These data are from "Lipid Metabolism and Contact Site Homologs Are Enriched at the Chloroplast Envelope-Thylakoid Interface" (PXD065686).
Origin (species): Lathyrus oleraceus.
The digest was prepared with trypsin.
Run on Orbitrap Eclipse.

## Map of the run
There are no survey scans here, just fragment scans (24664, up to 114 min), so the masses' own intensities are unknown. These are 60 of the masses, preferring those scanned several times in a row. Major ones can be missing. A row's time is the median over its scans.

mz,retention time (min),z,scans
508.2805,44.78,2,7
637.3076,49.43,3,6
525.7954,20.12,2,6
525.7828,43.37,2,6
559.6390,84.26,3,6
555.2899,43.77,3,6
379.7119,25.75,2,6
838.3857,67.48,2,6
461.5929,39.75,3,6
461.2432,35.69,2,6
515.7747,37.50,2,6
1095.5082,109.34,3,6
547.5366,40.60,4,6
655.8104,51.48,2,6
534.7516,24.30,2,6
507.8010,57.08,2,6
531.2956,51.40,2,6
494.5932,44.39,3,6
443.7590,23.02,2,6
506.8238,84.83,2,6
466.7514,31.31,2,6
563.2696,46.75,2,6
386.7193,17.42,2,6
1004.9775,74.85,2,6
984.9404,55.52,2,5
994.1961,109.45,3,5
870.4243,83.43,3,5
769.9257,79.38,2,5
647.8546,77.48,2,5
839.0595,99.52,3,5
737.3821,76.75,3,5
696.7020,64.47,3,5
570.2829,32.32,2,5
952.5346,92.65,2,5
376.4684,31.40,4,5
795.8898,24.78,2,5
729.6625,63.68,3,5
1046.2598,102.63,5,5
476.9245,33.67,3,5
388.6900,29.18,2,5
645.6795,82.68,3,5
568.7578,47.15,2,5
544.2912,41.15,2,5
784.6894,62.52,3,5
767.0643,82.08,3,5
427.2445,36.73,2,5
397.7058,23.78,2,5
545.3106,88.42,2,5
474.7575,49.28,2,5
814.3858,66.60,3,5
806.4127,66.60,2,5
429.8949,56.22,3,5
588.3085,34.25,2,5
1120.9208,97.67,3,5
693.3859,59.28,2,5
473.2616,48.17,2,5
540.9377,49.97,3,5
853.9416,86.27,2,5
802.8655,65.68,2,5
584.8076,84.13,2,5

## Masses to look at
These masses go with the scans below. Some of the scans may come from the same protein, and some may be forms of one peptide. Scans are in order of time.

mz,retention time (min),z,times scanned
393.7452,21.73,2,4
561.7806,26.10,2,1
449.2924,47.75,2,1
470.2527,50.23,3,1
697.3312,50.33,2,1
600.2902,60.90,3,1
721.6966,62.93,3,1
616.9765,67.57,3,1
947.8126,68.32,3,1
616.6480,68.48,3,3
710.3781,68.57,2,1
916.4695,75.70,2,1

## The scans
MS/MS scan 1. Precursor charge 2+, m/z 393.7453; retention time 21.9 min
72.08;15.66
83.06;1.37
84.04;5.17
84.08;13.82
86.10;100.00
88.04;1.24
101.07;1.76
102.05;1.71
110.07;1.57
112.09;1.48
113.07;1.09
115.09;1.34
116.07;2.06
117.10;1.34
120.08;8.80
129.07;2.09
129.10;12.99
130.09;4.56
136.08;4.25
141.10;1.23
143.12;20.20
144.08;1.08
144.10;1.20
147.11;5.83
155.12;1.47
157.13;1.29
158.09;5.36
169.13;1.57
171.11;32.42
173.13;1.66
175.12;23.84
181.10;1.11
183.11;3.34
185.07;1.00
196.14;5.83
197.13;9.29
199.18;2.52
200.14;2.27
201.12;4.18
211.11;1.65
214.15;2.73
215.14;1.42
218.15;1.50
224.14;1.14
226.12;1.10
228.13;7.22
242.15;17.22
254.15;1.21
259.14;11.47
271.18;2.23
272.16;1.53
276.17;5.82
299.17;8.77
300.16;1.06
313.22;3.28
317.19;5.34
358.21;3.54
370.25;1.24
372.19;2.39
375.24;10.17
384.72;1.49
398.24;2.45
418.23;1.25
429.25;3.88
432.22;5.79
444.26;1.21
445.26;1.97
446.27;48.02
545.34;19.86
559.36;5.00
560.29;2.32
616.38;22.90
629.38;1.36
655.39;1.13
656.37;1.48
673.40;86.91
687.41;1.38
Explained peaks:
ion	m/z
y1	175.12
y2	276.17
y3	375.24
y4	446.27
y5	545.34
y6	616.38
y7	673.40
b2	171.11
b3	242.15
y1-17	158.09
y2-17	259.14
y3-17	358.21
y4-17	429.25
y7-18	655.39
y7-17	656.37
b3-18	224.14
a2	143.12
a3	214.15
int. GA-28	101.07
int. GA	129.07
int. VT-28	173.13
int. VT-18	183.11
int. VT	201.12
int. GAV	228.13
int. AVT-18	254.15
int. AVT	272.16
int. GAVA	299.17
imm. V	72.08
imm. L/I	86.10
imm. R-17	112.09
Peptide call: IGAVAVTR - firm, 99%

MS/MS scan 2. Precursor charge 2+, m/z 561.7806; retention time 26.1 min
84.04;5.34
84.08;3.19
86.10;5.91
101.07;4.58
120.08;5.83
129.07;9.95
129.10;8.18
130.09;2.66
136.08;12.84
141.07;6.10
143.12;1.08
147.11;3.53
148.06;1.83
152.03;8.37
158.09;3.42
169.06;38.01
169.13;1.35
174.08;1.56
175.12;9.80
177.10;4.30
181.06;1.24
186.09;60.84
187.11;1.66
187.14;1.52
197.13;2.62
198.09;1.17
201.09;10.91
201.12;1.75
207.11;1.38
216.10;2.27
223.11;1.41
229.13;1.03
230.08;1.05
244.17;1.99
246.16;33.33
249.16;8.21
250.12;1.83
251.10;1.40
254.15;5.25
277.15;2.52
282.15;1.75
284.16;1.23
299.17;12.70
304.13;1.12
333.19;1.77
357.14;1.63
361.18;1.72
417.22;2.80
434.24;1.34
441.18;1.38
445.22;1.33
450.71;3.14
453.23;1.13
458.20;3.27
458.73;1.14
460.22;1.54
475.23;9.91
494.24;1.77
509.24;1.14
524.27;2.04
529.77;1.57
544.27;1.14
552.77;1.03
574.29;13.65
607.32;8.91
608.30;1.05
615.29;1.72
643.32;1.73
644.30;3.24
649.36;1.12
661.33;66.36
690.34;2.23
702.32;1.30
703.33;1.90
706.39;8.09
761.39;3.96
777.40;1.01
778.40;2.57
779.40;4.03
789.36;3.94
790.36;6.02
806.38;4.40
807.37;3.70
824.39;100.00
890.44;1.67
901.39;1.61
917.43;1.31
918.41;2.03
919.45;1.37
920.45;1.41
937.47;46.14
Explained peaks:
ion	m/z
y1	175.12
y2	246.16
y3	361.18
y4	475.23
y5	574.29
y6	661.33
y7	824.39
y8	937.47
b2	186.09
b3	299.17
y2-17	229.13
y4-17	458.20
y6-18	643.32
y6-17	644.30
y7-18	806.38
y7-17	807.37
y8-17	920.45
y9-18^2	524.27
b2-17	169.06
b3-17	282.15
a2	158.09
parent-18^2	552.77
int. SV	187.11
int. YS-28	223.11
int. ND	230.08
int. IY-28	249.16
int. YS	251.10
int. IY	277.15
imm. Q-17	84.04
imm. L/I	86.10
imm. Q	101.07
imm. Y	136.08
Peptide call: GQIYSVNDAR - firm, 99%

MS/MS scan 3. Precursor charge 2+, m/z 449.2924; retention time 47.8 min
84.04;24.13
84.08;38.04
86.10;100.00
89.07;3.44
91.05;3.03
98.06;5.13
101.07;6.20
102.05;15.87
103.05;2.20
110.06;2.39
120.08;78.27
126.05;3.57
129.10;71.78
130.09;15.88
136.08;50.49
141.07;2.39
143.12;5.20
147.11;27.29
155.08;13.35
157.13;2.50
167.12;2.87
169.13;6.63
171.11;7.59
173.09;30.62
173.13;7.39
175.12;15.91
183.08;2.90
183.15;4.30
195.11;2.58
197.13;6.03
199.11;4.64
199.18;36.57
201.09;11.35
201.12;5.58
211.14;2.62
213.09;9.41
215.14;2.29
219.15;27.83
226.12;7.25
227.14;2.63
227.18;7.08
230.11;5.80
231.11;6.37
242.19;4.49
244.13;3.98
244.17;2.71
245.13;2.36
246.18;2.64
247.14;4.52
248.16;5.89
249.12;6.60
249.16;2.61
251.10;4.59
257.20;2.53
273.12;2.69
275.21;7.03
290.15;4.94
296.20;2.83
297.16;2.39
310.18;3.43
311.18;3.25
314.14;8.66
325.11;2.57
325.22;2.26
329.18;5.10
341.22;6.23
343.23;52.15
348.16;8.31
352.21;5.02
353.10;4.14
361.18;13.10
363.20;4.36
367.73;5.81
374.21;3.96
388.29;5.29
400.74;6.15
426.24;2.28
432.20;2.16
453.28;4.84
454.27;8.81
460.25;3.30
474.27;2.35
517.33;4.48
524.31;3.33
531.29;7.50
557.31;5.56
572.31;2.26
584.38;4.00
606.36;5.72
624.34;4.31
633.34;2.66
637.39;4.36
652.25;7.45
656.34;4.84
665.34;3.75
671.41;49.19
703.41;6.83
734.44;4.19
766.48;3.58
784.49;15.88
Explained peaks:
ion	m/z
y1	147.11
y2	246.18
y3	343.23
y5	584.38
y6	671.41
y7	784.49
b2	227.18
y1-18	129.10
y1-17	130.09
y3-18	325.22
y4-18	453.28
y4-17	454.27
y7-18	766.48
b3-18	296.20
b7-17	734.44
a2	199.18
int. SLQ	329.18
int. SLQP	426.24
imm. Q-17	84.04
imm. K-17	84.08
imm. L/I	86.10
imm. Q	101.07
Peptide call: ILSLQPVK - firm, 99%

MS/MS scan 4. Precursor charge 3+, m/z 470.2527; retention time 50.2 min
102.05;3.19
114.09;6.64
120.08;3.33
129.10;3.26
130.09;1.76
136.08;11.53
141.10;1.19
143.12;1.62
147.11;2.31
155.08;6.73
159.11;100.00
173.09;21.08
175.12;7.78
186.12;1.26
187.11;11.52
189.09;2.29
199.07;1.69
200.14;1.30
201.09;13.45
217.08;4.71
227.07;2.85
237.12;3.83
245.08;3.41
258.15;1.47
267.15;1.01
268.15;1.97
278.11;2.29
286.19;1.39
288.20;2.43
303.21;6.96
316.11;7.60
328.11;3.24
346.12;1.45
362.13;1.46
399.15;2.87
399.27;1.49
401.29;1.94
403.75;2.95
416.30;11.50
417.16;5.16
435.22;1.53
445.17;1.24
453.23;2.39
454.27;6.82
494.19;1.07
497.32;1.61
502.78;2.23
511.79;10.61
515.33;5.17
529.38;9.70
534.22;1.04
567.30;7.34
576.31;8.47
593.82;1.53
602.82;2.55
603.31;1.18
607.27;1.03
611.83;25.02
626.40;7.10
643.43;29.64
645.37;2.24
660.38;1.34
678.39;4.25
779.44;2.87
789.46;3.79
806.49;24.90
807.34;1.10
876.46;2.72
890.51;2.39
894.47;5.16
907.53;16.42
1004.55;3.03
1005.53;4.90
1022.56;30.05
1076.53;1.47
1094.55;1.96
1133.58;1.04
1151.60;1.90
Explained peaks:
ion	m/z
y1	147.11
y2	303.21
y3	416.30
y4	529.38
y5	643.43
y6	806.49
y6^2	403.75
y7	907.53
y7^2	454.27
y8	1022.56
y8^2	511.79
y9	1151.60
y9^2	576.31
y10^2	611.83
b2	187.11
b3	258.15
y1-18	129.10
y1-17	130.09
y2-17	286.19
y3-17	399.27
y3-17^2	200.14
y5-17	626.40
y6-17	789.46
y7-17	890.51
y8-18	1004.55
y8-17	1005.53
y8-18^2	502.78
y9-18	1133.58
y9-18^2	567.30
y10-18^2	602.82
y10-17^2	603.31
a2	159.11
int. AE-28	173.09
int. DT-28	189.09
int. DT-18	199.07
int. AE	201.09
int. DT	217.08
int. ED-18	227.07
int. ED	245.08
int. YN	278.11
int. AED	316.11
int. EDT-18	328.11
int. EDT	346.12
int. AEDT	417.16
int. DTYN	494.19
int. NILR	497.32
imm. E	102.05
imm. Y	136.08
Peptide call: SVAEDTYNILRK - firm, 99%

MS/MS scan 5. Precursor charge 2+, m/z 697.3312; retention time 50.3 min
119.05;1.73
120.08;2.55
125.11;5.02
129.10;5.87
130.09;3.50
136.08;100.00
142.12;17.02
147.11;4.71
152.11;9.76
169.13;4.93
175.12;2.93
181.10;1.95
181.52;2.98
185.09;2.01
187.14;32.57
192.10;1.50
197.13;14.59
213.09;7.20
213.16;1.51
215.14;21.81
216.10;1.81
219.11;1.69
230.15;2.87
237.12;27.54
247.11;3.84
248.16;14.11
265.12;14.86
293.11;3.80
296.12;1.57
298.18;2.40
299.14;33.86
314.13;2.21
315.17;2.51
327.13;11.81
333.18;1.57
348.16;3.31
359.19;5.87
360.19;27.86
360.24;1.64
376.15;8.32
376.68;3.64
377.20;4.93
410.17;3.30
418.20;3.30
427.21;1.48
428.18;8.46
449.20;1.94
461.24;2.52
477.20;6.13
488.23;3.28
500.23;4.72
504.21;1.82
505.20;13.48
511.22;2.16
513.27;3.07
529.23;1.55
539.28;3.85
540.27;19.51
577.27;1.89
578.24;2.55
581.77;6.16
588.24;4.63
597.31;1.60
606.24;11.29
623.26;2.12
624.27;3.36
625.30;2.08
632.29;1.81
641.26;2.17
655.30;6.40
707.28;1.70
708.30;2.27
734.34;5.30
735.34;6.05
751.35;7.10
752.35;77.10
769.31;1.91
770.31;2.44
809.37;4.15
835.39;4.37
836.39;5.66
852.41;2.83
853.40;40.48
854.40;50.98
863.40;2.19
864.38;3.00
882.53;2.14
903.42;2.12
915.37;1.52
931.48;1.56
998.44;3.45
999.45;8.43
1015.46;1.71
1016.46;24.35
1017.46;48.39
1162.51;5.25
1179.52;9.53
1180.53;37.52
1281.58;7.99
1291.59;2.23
Explained peaks:
ion	m/z
y1	147.11
y2	248.16
y3	377.20
y4	540.27
y5	655.30
y6	752.35
y6^2	376.68
y7	853.40
y7^2	427.21
y8	1016.46
y9	1179.52
b2	215.14
b7	854.40
b8	1017.46
y1-18	129.10
y1-17	130.09
y2-18	230.15
y3-18	359.19
y6-18	734.34
y7-18	835.39
y7-18^2	418.20
y8-18	998.44
y9-17	1162.51
b2-18	197.13
b3-18	360.19
b7-18	836.39
b8-18	999.45
a2	187.14
int. PD-28	185.09
int. PD	213.09
int. TY-28	237.12
int. TY-18	247.11
int. TY	265.12
int. YQ(+0.98)	293.11
int. TPD-18	296.12
int. YY-28	299.14
int. TPD	314.13
int. YY	327.13
int. PDY	376.15
int. TYY-18	410.17
int. TYY	428.18
int. YTPD	477.20
int. PDYQ(+0.98)	505.20
int. TYYT	529.23
int. PDYQ(+0.98)T	606.24
imm. Y	136.08
Peptide call: LTYYTPDYQ(+0.98)TK - firm, 99%

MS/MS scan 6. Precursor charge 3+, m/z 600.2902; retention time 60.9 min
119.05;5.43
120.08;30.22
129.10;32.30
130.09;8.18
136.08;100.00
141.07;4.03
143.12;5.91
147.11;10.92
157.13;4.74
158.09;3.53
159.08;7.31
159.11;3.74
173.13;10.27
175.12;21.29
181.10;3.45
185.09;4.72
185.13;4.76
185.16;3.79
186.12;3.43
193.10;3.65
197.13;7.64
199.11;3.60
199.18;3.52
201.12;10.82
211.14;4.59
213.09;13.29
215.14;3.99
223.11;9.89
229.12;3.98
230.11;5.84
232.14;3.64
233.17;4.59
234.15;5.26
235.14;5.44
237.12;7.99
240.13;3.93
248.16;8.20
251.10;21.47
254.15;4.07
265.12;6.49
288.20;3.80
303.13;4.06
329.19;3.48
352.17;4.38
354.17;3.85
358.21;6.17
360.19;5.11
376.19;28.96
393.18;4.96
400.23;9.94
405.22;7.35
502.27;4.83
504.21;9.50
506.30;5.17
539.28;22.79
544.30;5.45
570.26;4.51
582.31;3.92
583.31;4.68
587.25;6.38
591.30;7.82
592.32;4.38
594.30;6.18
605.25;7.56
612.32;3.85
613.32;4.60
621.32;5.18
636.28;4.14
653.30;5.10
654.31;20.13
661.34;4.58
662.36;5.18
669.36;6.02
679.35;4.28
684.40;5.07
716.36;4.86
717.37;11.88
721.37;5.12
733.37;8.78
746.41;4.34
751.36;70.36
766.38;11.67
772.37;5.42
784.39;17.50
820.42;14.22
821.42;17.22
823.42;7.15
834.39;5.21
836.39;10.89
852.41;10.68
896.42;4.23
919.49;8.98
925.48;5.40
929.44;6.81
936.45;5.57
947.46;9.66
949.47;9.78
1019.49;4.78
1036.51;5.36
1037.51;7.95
Explained peaks:
ion	m/z
y1	147.11
y2	248.16
y4	539.28
y5	654.31
y6	751.36
y6^2	376.19
y7	852.41
b5	621.32
b6	784.39
b7	947.46
y1-18	129.10
y1-17	130.09
y3-18	358.21
b4-18	502.27
b6-18	766.38
b7-18	929.44
a2	251.10
int. YQT	393.18
int. PDYQ	504.21
int. YKLT	506.30
int. PDYQT	605.25
imm. Y	136.08
Peptide call: DYKLTYYTPDYQTK - firm, 99%

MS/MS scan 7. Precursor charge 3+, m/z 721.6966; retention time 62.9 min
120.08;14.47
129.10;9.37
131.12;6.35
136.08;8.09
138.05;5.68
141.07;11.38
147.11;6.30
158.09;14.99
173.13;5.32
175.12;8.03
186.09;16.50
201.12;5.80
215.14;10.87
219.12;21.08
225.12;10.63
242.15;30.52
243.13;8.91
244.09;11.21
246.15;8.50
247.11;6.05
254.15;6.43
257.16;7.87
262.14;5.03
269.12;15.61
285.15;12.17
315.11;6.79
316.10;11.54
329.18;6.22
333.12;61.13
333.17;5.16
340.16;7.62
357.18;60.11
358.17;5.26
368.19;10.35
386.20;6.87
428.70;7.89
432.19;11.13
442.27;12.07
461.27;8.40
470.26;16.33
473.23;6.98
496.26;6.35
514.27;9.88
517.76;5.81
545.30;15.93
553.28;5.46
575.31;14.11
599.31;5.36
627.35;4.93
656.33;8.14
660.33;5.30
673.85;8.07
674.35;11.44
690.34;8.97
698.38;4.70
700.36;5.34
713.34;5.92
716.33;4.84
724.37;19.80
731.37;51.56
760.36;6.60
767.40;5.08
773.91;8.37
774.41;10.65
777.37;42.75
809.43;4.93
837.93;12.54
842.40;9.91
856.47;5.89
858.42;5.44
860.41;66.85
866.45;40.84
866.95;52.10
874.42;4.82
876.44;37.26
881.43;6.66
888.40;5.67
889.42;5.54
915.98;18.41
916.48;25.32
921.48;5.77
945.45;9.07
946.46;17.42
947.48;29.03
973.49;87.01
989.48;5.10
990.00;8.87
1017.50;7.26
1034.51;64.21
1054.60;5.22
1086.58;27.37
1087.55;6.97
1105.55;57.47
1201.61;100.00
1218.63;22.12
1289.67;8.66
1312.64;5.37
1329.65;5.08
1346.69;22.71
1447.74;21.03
Explained peaks:
ion	m/z
y1	147.11
y2	262.14
y3	333.17
y4	461.27
y5	575.31
y6	690.34
y7	777.37
y8	876.44
y9	947.48
y10	1034.51
y10^2	517.76
y11	1105.55
y11^2	553.28
y12	1218.63
y13	1289.67
y14	1346.69
y14^2	673.85
y15	1447.74
y15^2	724.37
y16^2	773.91
y17^2	809.43
y18^2	837.93
y19^2	866.45
y20^2	915.98
y21^2	989.48
b2	186.09
b3	333.12
b4	432.19
b8	716.33
b10	874.42
b11	945.45
y1-18	129.10
y7-17	760.36
y8-18	858.42
y10-17	1017.50
y11-18	1087.55
y12-17	1201.61
y14-17	1329.65
b3-64	269.12
b3-18	315.11
b3-17	316.10
b4-64	368.19
a2	158.09
parent-64^3	700.36
int. VT-28	173.13
int. VT	201.12
int. M(+15.99)V-28	219.12
int. GAL	242.15
int. M(+15.99)V	247.11
int. VGGA	285.15
int. GAVT	329.18
int. N(+0.98)NK	358.17
y14^2+i	674.35
y19^2+i	866.95
y20^2+i	916.48
Peptide call: NAM(+15.99)VGGAVTGALASAVSN(+0.98)NKADK - good, 90% or NAM(+15.99)VGGAVTGALASAVSNN(+0.98)KADK - speculative, 10%
The site of the modification is ambiguous.

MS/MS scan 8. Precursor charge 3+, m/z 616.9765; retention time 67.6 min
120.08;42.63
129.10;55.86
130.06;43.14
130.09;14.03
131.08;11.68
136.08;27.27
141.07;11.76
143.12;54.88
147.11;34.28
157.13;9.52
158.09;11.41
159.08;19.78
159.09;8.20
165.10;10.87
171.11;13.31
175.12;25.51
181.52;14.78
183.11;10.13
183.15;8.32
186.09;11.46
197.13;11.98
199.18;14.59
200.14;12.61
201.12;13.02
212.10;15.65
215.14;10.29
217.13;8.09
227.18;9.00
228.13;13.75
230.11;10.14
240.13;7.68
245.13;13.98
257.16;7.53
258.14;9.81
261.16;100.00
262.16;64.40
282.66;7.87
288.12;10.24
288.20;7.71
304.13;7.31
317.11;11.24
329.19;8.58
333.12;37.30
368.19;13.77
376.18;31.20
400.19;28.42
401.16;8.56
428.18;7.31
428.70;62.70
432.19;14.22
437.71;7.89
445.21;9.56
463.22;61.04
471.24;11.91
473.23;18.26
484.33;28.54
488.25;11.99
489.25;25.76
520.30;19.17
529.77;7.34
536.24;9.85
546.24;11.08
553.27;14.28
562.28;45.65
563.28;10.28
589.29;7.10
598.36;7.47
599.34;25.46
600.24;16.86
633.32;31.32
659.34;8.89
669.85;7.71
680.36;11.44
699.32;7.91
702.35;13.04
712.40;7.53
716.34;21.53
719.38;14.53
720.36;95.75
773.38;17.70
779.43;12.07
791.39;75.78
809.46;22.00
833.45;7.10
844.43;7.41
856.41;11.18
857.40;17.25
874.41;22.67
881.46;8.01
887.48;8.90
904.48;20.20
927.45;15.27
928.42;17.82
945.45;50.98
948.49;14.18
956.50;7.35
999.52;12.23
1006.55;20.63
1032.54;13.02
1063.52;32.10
Relative to scan 7, the neutral mass is about 314.16 Da lighter. The peaks in common include scan 7's b2, b3, b4, b8, b10, b11 and y1. Moved by the same mass: that scan's y5 to 261.16 (y2 here), y6 to 376.18 (y3 here), y7 to 463.22 (y4 here), y8 to 562.28 (y5 here), y9 to 633.32 (y6 here).
Explained peaks:
ion	m/z
y1	147.11
y2	261.16
y2^2	131.08
y3	376.18
y4	463.22
y5	562.28
y6	633.32
y7	720.36
y8	791.39
y9	904.48
y10^2	488.25
y11	1032.54
b2	186.09
b3	333.12
b4	432.19
b8	716.34
b10	874.41
b11	945.45
y1-18	129.10
y1-17	130.09
y4-18	445.21
y7-18	702.35
y8-18	773.38
b4-64	368.19
b7-64	553.27
b7-17	600.24
b8-17	699.32
b11-18	927.45
b11-17	928.42
a2	158.09
int. TG-18	141.07
int. AV-28	143.12
int. TG	159.08
int. AV	171.11
int. VT-18	183.11
int. VT	201.12
int. TGA-18	212.10
int. GAV	228.13
int. TGA	230.11
int. VTG-18	240.13
int. VTG	258.14
int. M(+15.99)VG	304.13
int. SN(+0.98)N	317.11
Peptide call: NAM(+15.99)VGGAVTGALASAVSN(+0.98)NK - good, 95%

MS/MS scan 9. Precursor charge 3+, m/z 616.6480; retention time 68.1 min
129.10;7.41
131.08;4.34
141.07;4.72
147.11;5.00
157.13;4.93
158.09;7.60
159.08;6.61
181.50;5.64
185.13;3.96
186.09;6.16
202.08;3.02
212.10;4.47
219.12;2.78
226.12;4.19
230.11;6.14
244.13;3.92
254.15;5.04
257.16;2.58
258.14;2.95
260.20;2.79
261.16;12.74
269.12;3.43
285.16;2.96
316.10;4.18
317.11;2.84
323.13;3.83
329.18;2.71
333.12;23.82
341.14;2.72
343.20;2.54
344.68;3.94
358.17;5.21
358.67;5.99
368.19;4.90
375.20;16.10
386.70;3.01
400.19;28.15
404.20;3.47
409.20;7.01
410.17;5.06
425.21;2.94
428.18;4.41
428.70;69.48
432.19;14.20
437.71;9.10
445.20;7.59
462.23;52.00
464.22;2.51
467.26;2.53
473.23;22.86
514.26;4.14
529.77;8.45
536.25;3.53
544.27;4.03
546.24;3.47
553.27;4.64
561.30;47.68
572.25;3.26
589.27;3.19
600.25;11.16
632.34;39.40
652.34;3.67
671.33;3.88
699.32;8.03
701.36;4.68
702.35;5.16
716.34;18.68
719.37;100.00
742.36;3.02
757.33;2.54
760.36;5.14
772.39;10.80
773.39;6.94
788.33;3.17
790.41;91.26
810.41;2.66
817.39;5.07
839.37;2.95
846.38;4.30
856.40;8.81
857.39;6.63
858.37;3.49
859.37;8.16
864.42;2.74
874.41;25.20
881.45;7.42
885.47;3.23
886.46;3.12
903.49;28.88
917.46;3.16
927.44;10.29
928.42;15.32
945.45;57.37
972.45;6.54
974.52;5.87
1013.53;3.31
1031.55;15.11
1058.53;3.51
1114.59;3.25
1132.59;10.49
Compared with scan 8, this peptide measures about 0.99 Da lighter. Recurring here: that scan's b3, b4, b8, b10, b11, y1, y2 and y2^2. Shifted by that mass: that scan's y3 to 375.20, y4 to 462.23, y5 to 561.30, y6 to 632.34, y7 to 719.37.
Explained peaks:
ion	m/z
y1	147.11
y2	261.16
y2^2	131.08
y3	375.20
y4	462.23
y5	561.30
y6	632.34
y7	719.37
y8	790.41
y9	903.49
y10	974.52
y11	1031.55
y12	1132.59
b2	186.09
b3	333.12
b4	432.19
b6	546.24
b8	716.34
b9	817.39
b10	874.41
b11	945.45
b12	1058.53
y1-18	129.10
y2-17	244.13
y3-17	358.17
y4-17	445.20
y5-17	544.27
y7-18	701.36
y7-17	702.35
y8-18	772.39
y8-17	773.39
y8-18^2	386.70
y9-18	885.47
y9-17	886.46
y11-18	1013.53
y12-18	1114.59
b3-64	269.12
b3-17	316.10
b4-64	368.19
b5-64	425.21
b7-64	553.27
b7-17	600.25
b8-64	652.34
b8-17	699.32
b10-64	810.41
b10-18	856.40
b10-17	857.39
b11-64	881.45
b11-18	927.44
b11-17	928.42
a2	158.09
a4	404.20
int. TG-18	141.07
int. AL-28	157.13
int. TG	159.08
int. AL	185.13
int. SN	202.08
int. TGA-18	212.10
int. TGA	230.11
int. VTG	258.14
int. VGGA	285.16
int. GAVT	329.18
int. TGAL	343.20
Peptide call: NAM(+15.99)VGGAVTGALASAVSNNK - firm, 99%

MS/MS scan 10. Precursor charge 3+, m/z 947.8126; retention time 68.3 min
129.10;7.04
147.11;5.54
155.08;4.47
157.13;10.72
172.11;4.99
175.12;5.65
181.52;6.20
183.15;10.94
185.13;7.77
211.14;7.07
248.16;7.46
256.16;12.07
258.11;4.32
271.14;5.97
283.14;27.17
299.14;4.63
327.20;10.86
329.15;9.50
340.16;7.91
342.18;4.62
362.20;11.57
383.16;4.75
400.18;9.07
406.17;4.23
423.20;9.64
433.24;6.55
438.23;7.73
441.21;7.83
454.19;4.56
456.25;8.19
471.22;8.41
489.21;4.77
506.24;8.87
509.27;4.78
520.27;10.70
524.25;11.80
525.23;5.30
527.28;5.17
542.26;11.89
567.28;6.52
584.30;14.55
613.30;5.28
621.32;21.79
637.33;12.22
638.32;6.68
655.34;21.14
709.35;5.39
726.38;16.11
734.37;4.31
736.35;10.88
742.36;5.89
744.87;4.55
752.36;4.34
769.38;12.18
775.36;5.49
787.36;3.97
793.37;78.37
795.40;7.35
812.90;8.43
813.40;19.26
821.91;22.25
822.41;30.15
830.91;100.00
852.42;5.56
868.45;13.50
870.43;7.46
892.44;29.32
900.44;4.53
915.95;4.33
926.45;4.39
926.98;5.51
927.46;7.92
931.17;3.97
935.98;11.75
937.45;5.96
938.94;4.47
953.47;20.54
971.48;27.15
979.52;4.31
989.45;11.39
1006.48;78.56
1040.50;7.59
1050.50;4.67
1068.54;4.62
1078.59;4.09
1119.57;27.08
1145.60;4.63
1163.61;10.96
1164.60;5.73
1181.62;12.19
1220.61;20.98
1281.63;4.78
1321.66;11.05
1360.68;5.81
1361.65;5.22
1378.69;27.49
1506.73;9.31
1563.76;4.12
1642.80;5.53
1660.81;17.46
Explained peaks:
ion	m/z
y1	147.11
y2	248.16
y3	362.20
y4	433.24
y5	520.27
y6	621.32
y7	736.35
y8	793.37
y9	892.44
y10	1006.48
y11	1119.57
y12	1220.61
y13	1321.66
y14	1378.69
y15	1506.73
y16	1563.76
y17	1660.81
y17^2	830.91
y19^2	935.98
b2	185.13
b3	256.16
b4	327.20
b6	584.30
b7	655.34
b8	726.38
b9	813.40
b10	870.43
b11	971.48
b12	1068.54
b13	1181.62
y1-18	129.10
y8-18	775.36
y10-17	989.45
y14-18	1360.68
y14-17	1361.65
y15-18^2	744.87
y17-18	1642.80
y17-18^2	821.91
y17-17^2	822.41
y19-18^2	926.98
y19-17^2	927.46
b5-17	438.23
b6-17	567.28
b7-18	637.33
b8-17	709.35
b9-18	795.40
b10-18	852.42
b11-18	953.47
b13-18	1163.61
b13-17	1164.60
a2	157.13
int. PG	155.08
int. PL-28	183.15
int. PL	211.14
int. QE	258.11
int. AAQ	271.14
int. PGQ	283.14
int. AQE	329.15
int. PGQG	340.16
int. AAQE	400.18
int. PGQGT	441.21
int. PGQGTT	542.26
Peptide call: ALAAQEAASGTPLPGQGTTINVGDTSANTK - firm, 99%

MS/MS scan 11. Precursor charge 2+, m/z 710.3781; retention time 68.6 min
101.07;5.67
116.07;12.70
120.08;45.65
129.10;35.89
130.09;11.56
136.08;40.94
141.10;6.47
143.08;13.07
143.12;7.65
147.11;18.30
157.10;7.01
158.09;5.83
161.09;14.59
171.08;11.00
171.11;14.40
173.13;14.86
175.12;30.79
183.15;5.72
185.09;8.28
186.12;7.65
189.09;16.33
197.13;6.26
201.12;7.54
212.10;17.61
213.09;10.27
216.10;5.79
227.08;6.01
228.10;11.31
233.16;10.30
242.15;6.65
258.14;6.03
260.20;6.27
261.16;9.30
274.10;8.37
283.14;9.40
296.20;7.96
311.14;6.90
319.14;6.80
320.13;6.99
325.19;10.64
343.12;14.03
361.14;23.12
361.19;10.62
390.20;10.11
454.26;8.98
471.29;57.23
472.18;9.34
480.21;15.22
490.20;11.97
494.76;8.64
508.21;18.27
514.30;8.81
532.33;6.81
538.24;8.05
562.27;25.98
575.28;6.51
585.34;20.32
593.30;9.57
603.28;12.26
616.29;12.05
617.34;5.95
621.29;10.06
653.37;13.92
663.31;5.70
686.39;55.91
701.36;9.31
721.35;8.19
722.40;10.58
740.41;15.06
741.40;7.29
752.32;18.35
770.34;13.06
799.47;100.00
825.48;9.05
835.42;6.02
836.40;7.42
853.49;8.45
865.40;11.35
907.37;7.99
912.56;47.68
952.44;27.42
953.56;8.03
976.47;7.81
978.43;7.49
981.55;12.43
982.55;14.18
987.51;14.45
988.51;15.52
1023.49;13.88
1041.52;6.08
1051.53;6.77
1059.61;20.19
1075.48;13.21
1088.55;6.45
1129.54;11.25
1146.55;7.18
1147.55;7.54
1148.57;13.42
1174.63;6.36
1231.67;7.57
Explained peaks:
ion	m/z
y1	147.11
y2	260.20
y4	471.29
y5	585.34
y6	686.39
y7	799.47
y8	912.56
y9	1059.61
y11	1231.67
b2	189.09
b4	361.14
b5	508.21
b6	621.29
b8	835.42
y1-18	129.10
y1-17	130.09
y4-17	454.26
b2-18	171.08
b3-18	228.10
b4-18	343.12
b5-18	490.20
b6-18	603.28
a2	161.09
a5	480.21
a6	593.30
int. NP	212.10
int. TN	216.10
int. TGD	274.10
int. GDF	320.13
int. PNI	325.19
imm. F	120.08
Peptide call: STGDFILTNPNIK - firm, 99%

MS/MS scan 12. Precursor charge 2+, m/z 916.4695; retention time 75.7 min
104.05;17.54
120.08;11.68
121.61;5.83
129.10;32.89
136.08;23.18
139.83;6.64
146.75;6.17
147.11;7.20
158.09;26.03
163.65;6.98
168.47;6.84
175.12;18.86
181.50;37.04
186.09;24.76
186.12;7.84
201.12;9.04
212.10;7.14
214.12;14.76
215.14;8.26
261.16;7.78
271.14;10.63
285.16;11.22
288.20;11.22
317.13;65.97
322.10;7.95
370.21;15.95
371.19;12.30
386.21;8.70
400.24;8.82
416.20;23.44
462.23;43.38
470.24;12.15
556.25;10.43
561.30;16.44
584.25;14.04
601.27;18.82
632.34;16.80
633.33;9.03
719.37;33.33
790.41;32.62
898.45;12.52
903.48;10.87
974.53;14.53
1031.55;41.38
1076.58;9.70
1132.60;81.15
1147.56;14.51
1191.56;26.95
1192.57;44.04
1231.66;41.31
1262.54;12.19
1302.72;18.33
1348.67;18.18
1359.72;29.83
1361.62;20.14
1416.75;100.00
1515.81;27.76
Relative to scan 9, the neutral mass is about 16.00 Da lighter. Shared peaks include scan 9's y5, y6, y7, y8, y9, y10, y11 and y12. Shifted by that mass: scan 9's b3 to 317.13, b4 to 416.20.
Explained peaks:
ion	m/z
y1	147.11
y2	261.16
y4	462.23
y5	561.30
y6	632.34
y7	719.37
y8	790.41
y9	903.48
y10	974.53
y11	1031.55
y12	1132.60
y13	1231.66
y14	1302.72
y15	1359.72
y16	1416.75
y17	1515.81
b2	186.09
b3	317.13
b4	416.20
b7	601.27
y1-18	129.10
b7-17	584.25
a2	158.09
int. VT	201.12
int. VGG	214.12
int. VGGA	285.16
imm. M	104.05
Peptide call: NAMVGGAVTGALASAVSNNK - firm, 99%

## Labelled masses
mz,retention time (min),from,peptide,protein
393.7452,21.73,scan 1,IGAVAVTR,Outer envelope pore protein 16 (A0A9D4X498)
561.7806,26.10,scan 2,GQIYSVNDAR,fructose-bisphosphatase (A0A9D4VLF1)
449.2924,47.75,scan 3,ILSLQPVK,fructose-bisphosphatase (A0A9D4VLF1)
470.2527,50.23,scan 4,SVAEDTYNILRK,Outer envelope pore protein 16 (A0A9D4X498)
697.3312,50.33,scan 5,LTYYTPDYQ(+0.98)TK,rbcL
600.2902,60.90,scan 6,DYKLTYYTPDYQTK,rbcL
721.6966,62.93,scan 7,NAM(+15.99)VGGAVTGALASAVSN(+0.98)NKADK (site uncertain),Outer envelope pore protein 16 (A0A9D4X498)
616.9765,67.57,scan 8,NAM(+15.99)VGGAVTGALASAVSN(+0.98)NK,Outer envelope pore protein 16 (A0A9D4X498)
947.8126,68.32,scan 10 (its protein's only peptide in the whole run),ALAAQEAASGTPLPGQGTTINVGDTSANTK,Ras- protein RABA2a (A0A9D4VXC0) (rests on one peptide)
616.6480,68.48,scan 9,NAM(+15.99)VGGAVTGALASAVSNNK,Outer envelope pore protein 16 (A0A9D4X498)
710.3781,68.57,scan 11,STGDFILTNPNIK,fructose-bisphosphatase (A0A9D4VLF1)
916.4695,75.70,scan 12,NAMVGGAVTGALASAVSNNK,Outer envelope pore protein 16 (A0A9D4X498)

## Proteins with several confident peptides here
- Scans 1, 4, 7, 8, 9 and 12: 4 peptides of Outer envelope pore protein 16 (KIW84_057846, A0A9D4X498). These scans cover residues 36-55 and 102-124 of its 146 residues.
- Scans 2, 3 and 11: 3 peptides of fructose-bisphosphatase (KIW84_072609, A0A9D4VLF1). These scans cover residues 277-289, 294-303 and 385-392 of its 426 residues.
- Scans 5 and 6: 2 peptides of Ribulose bisphosphate carboxylase large chain (rbcL, P04717). These scans cover residues 19-32 of its 475 residues.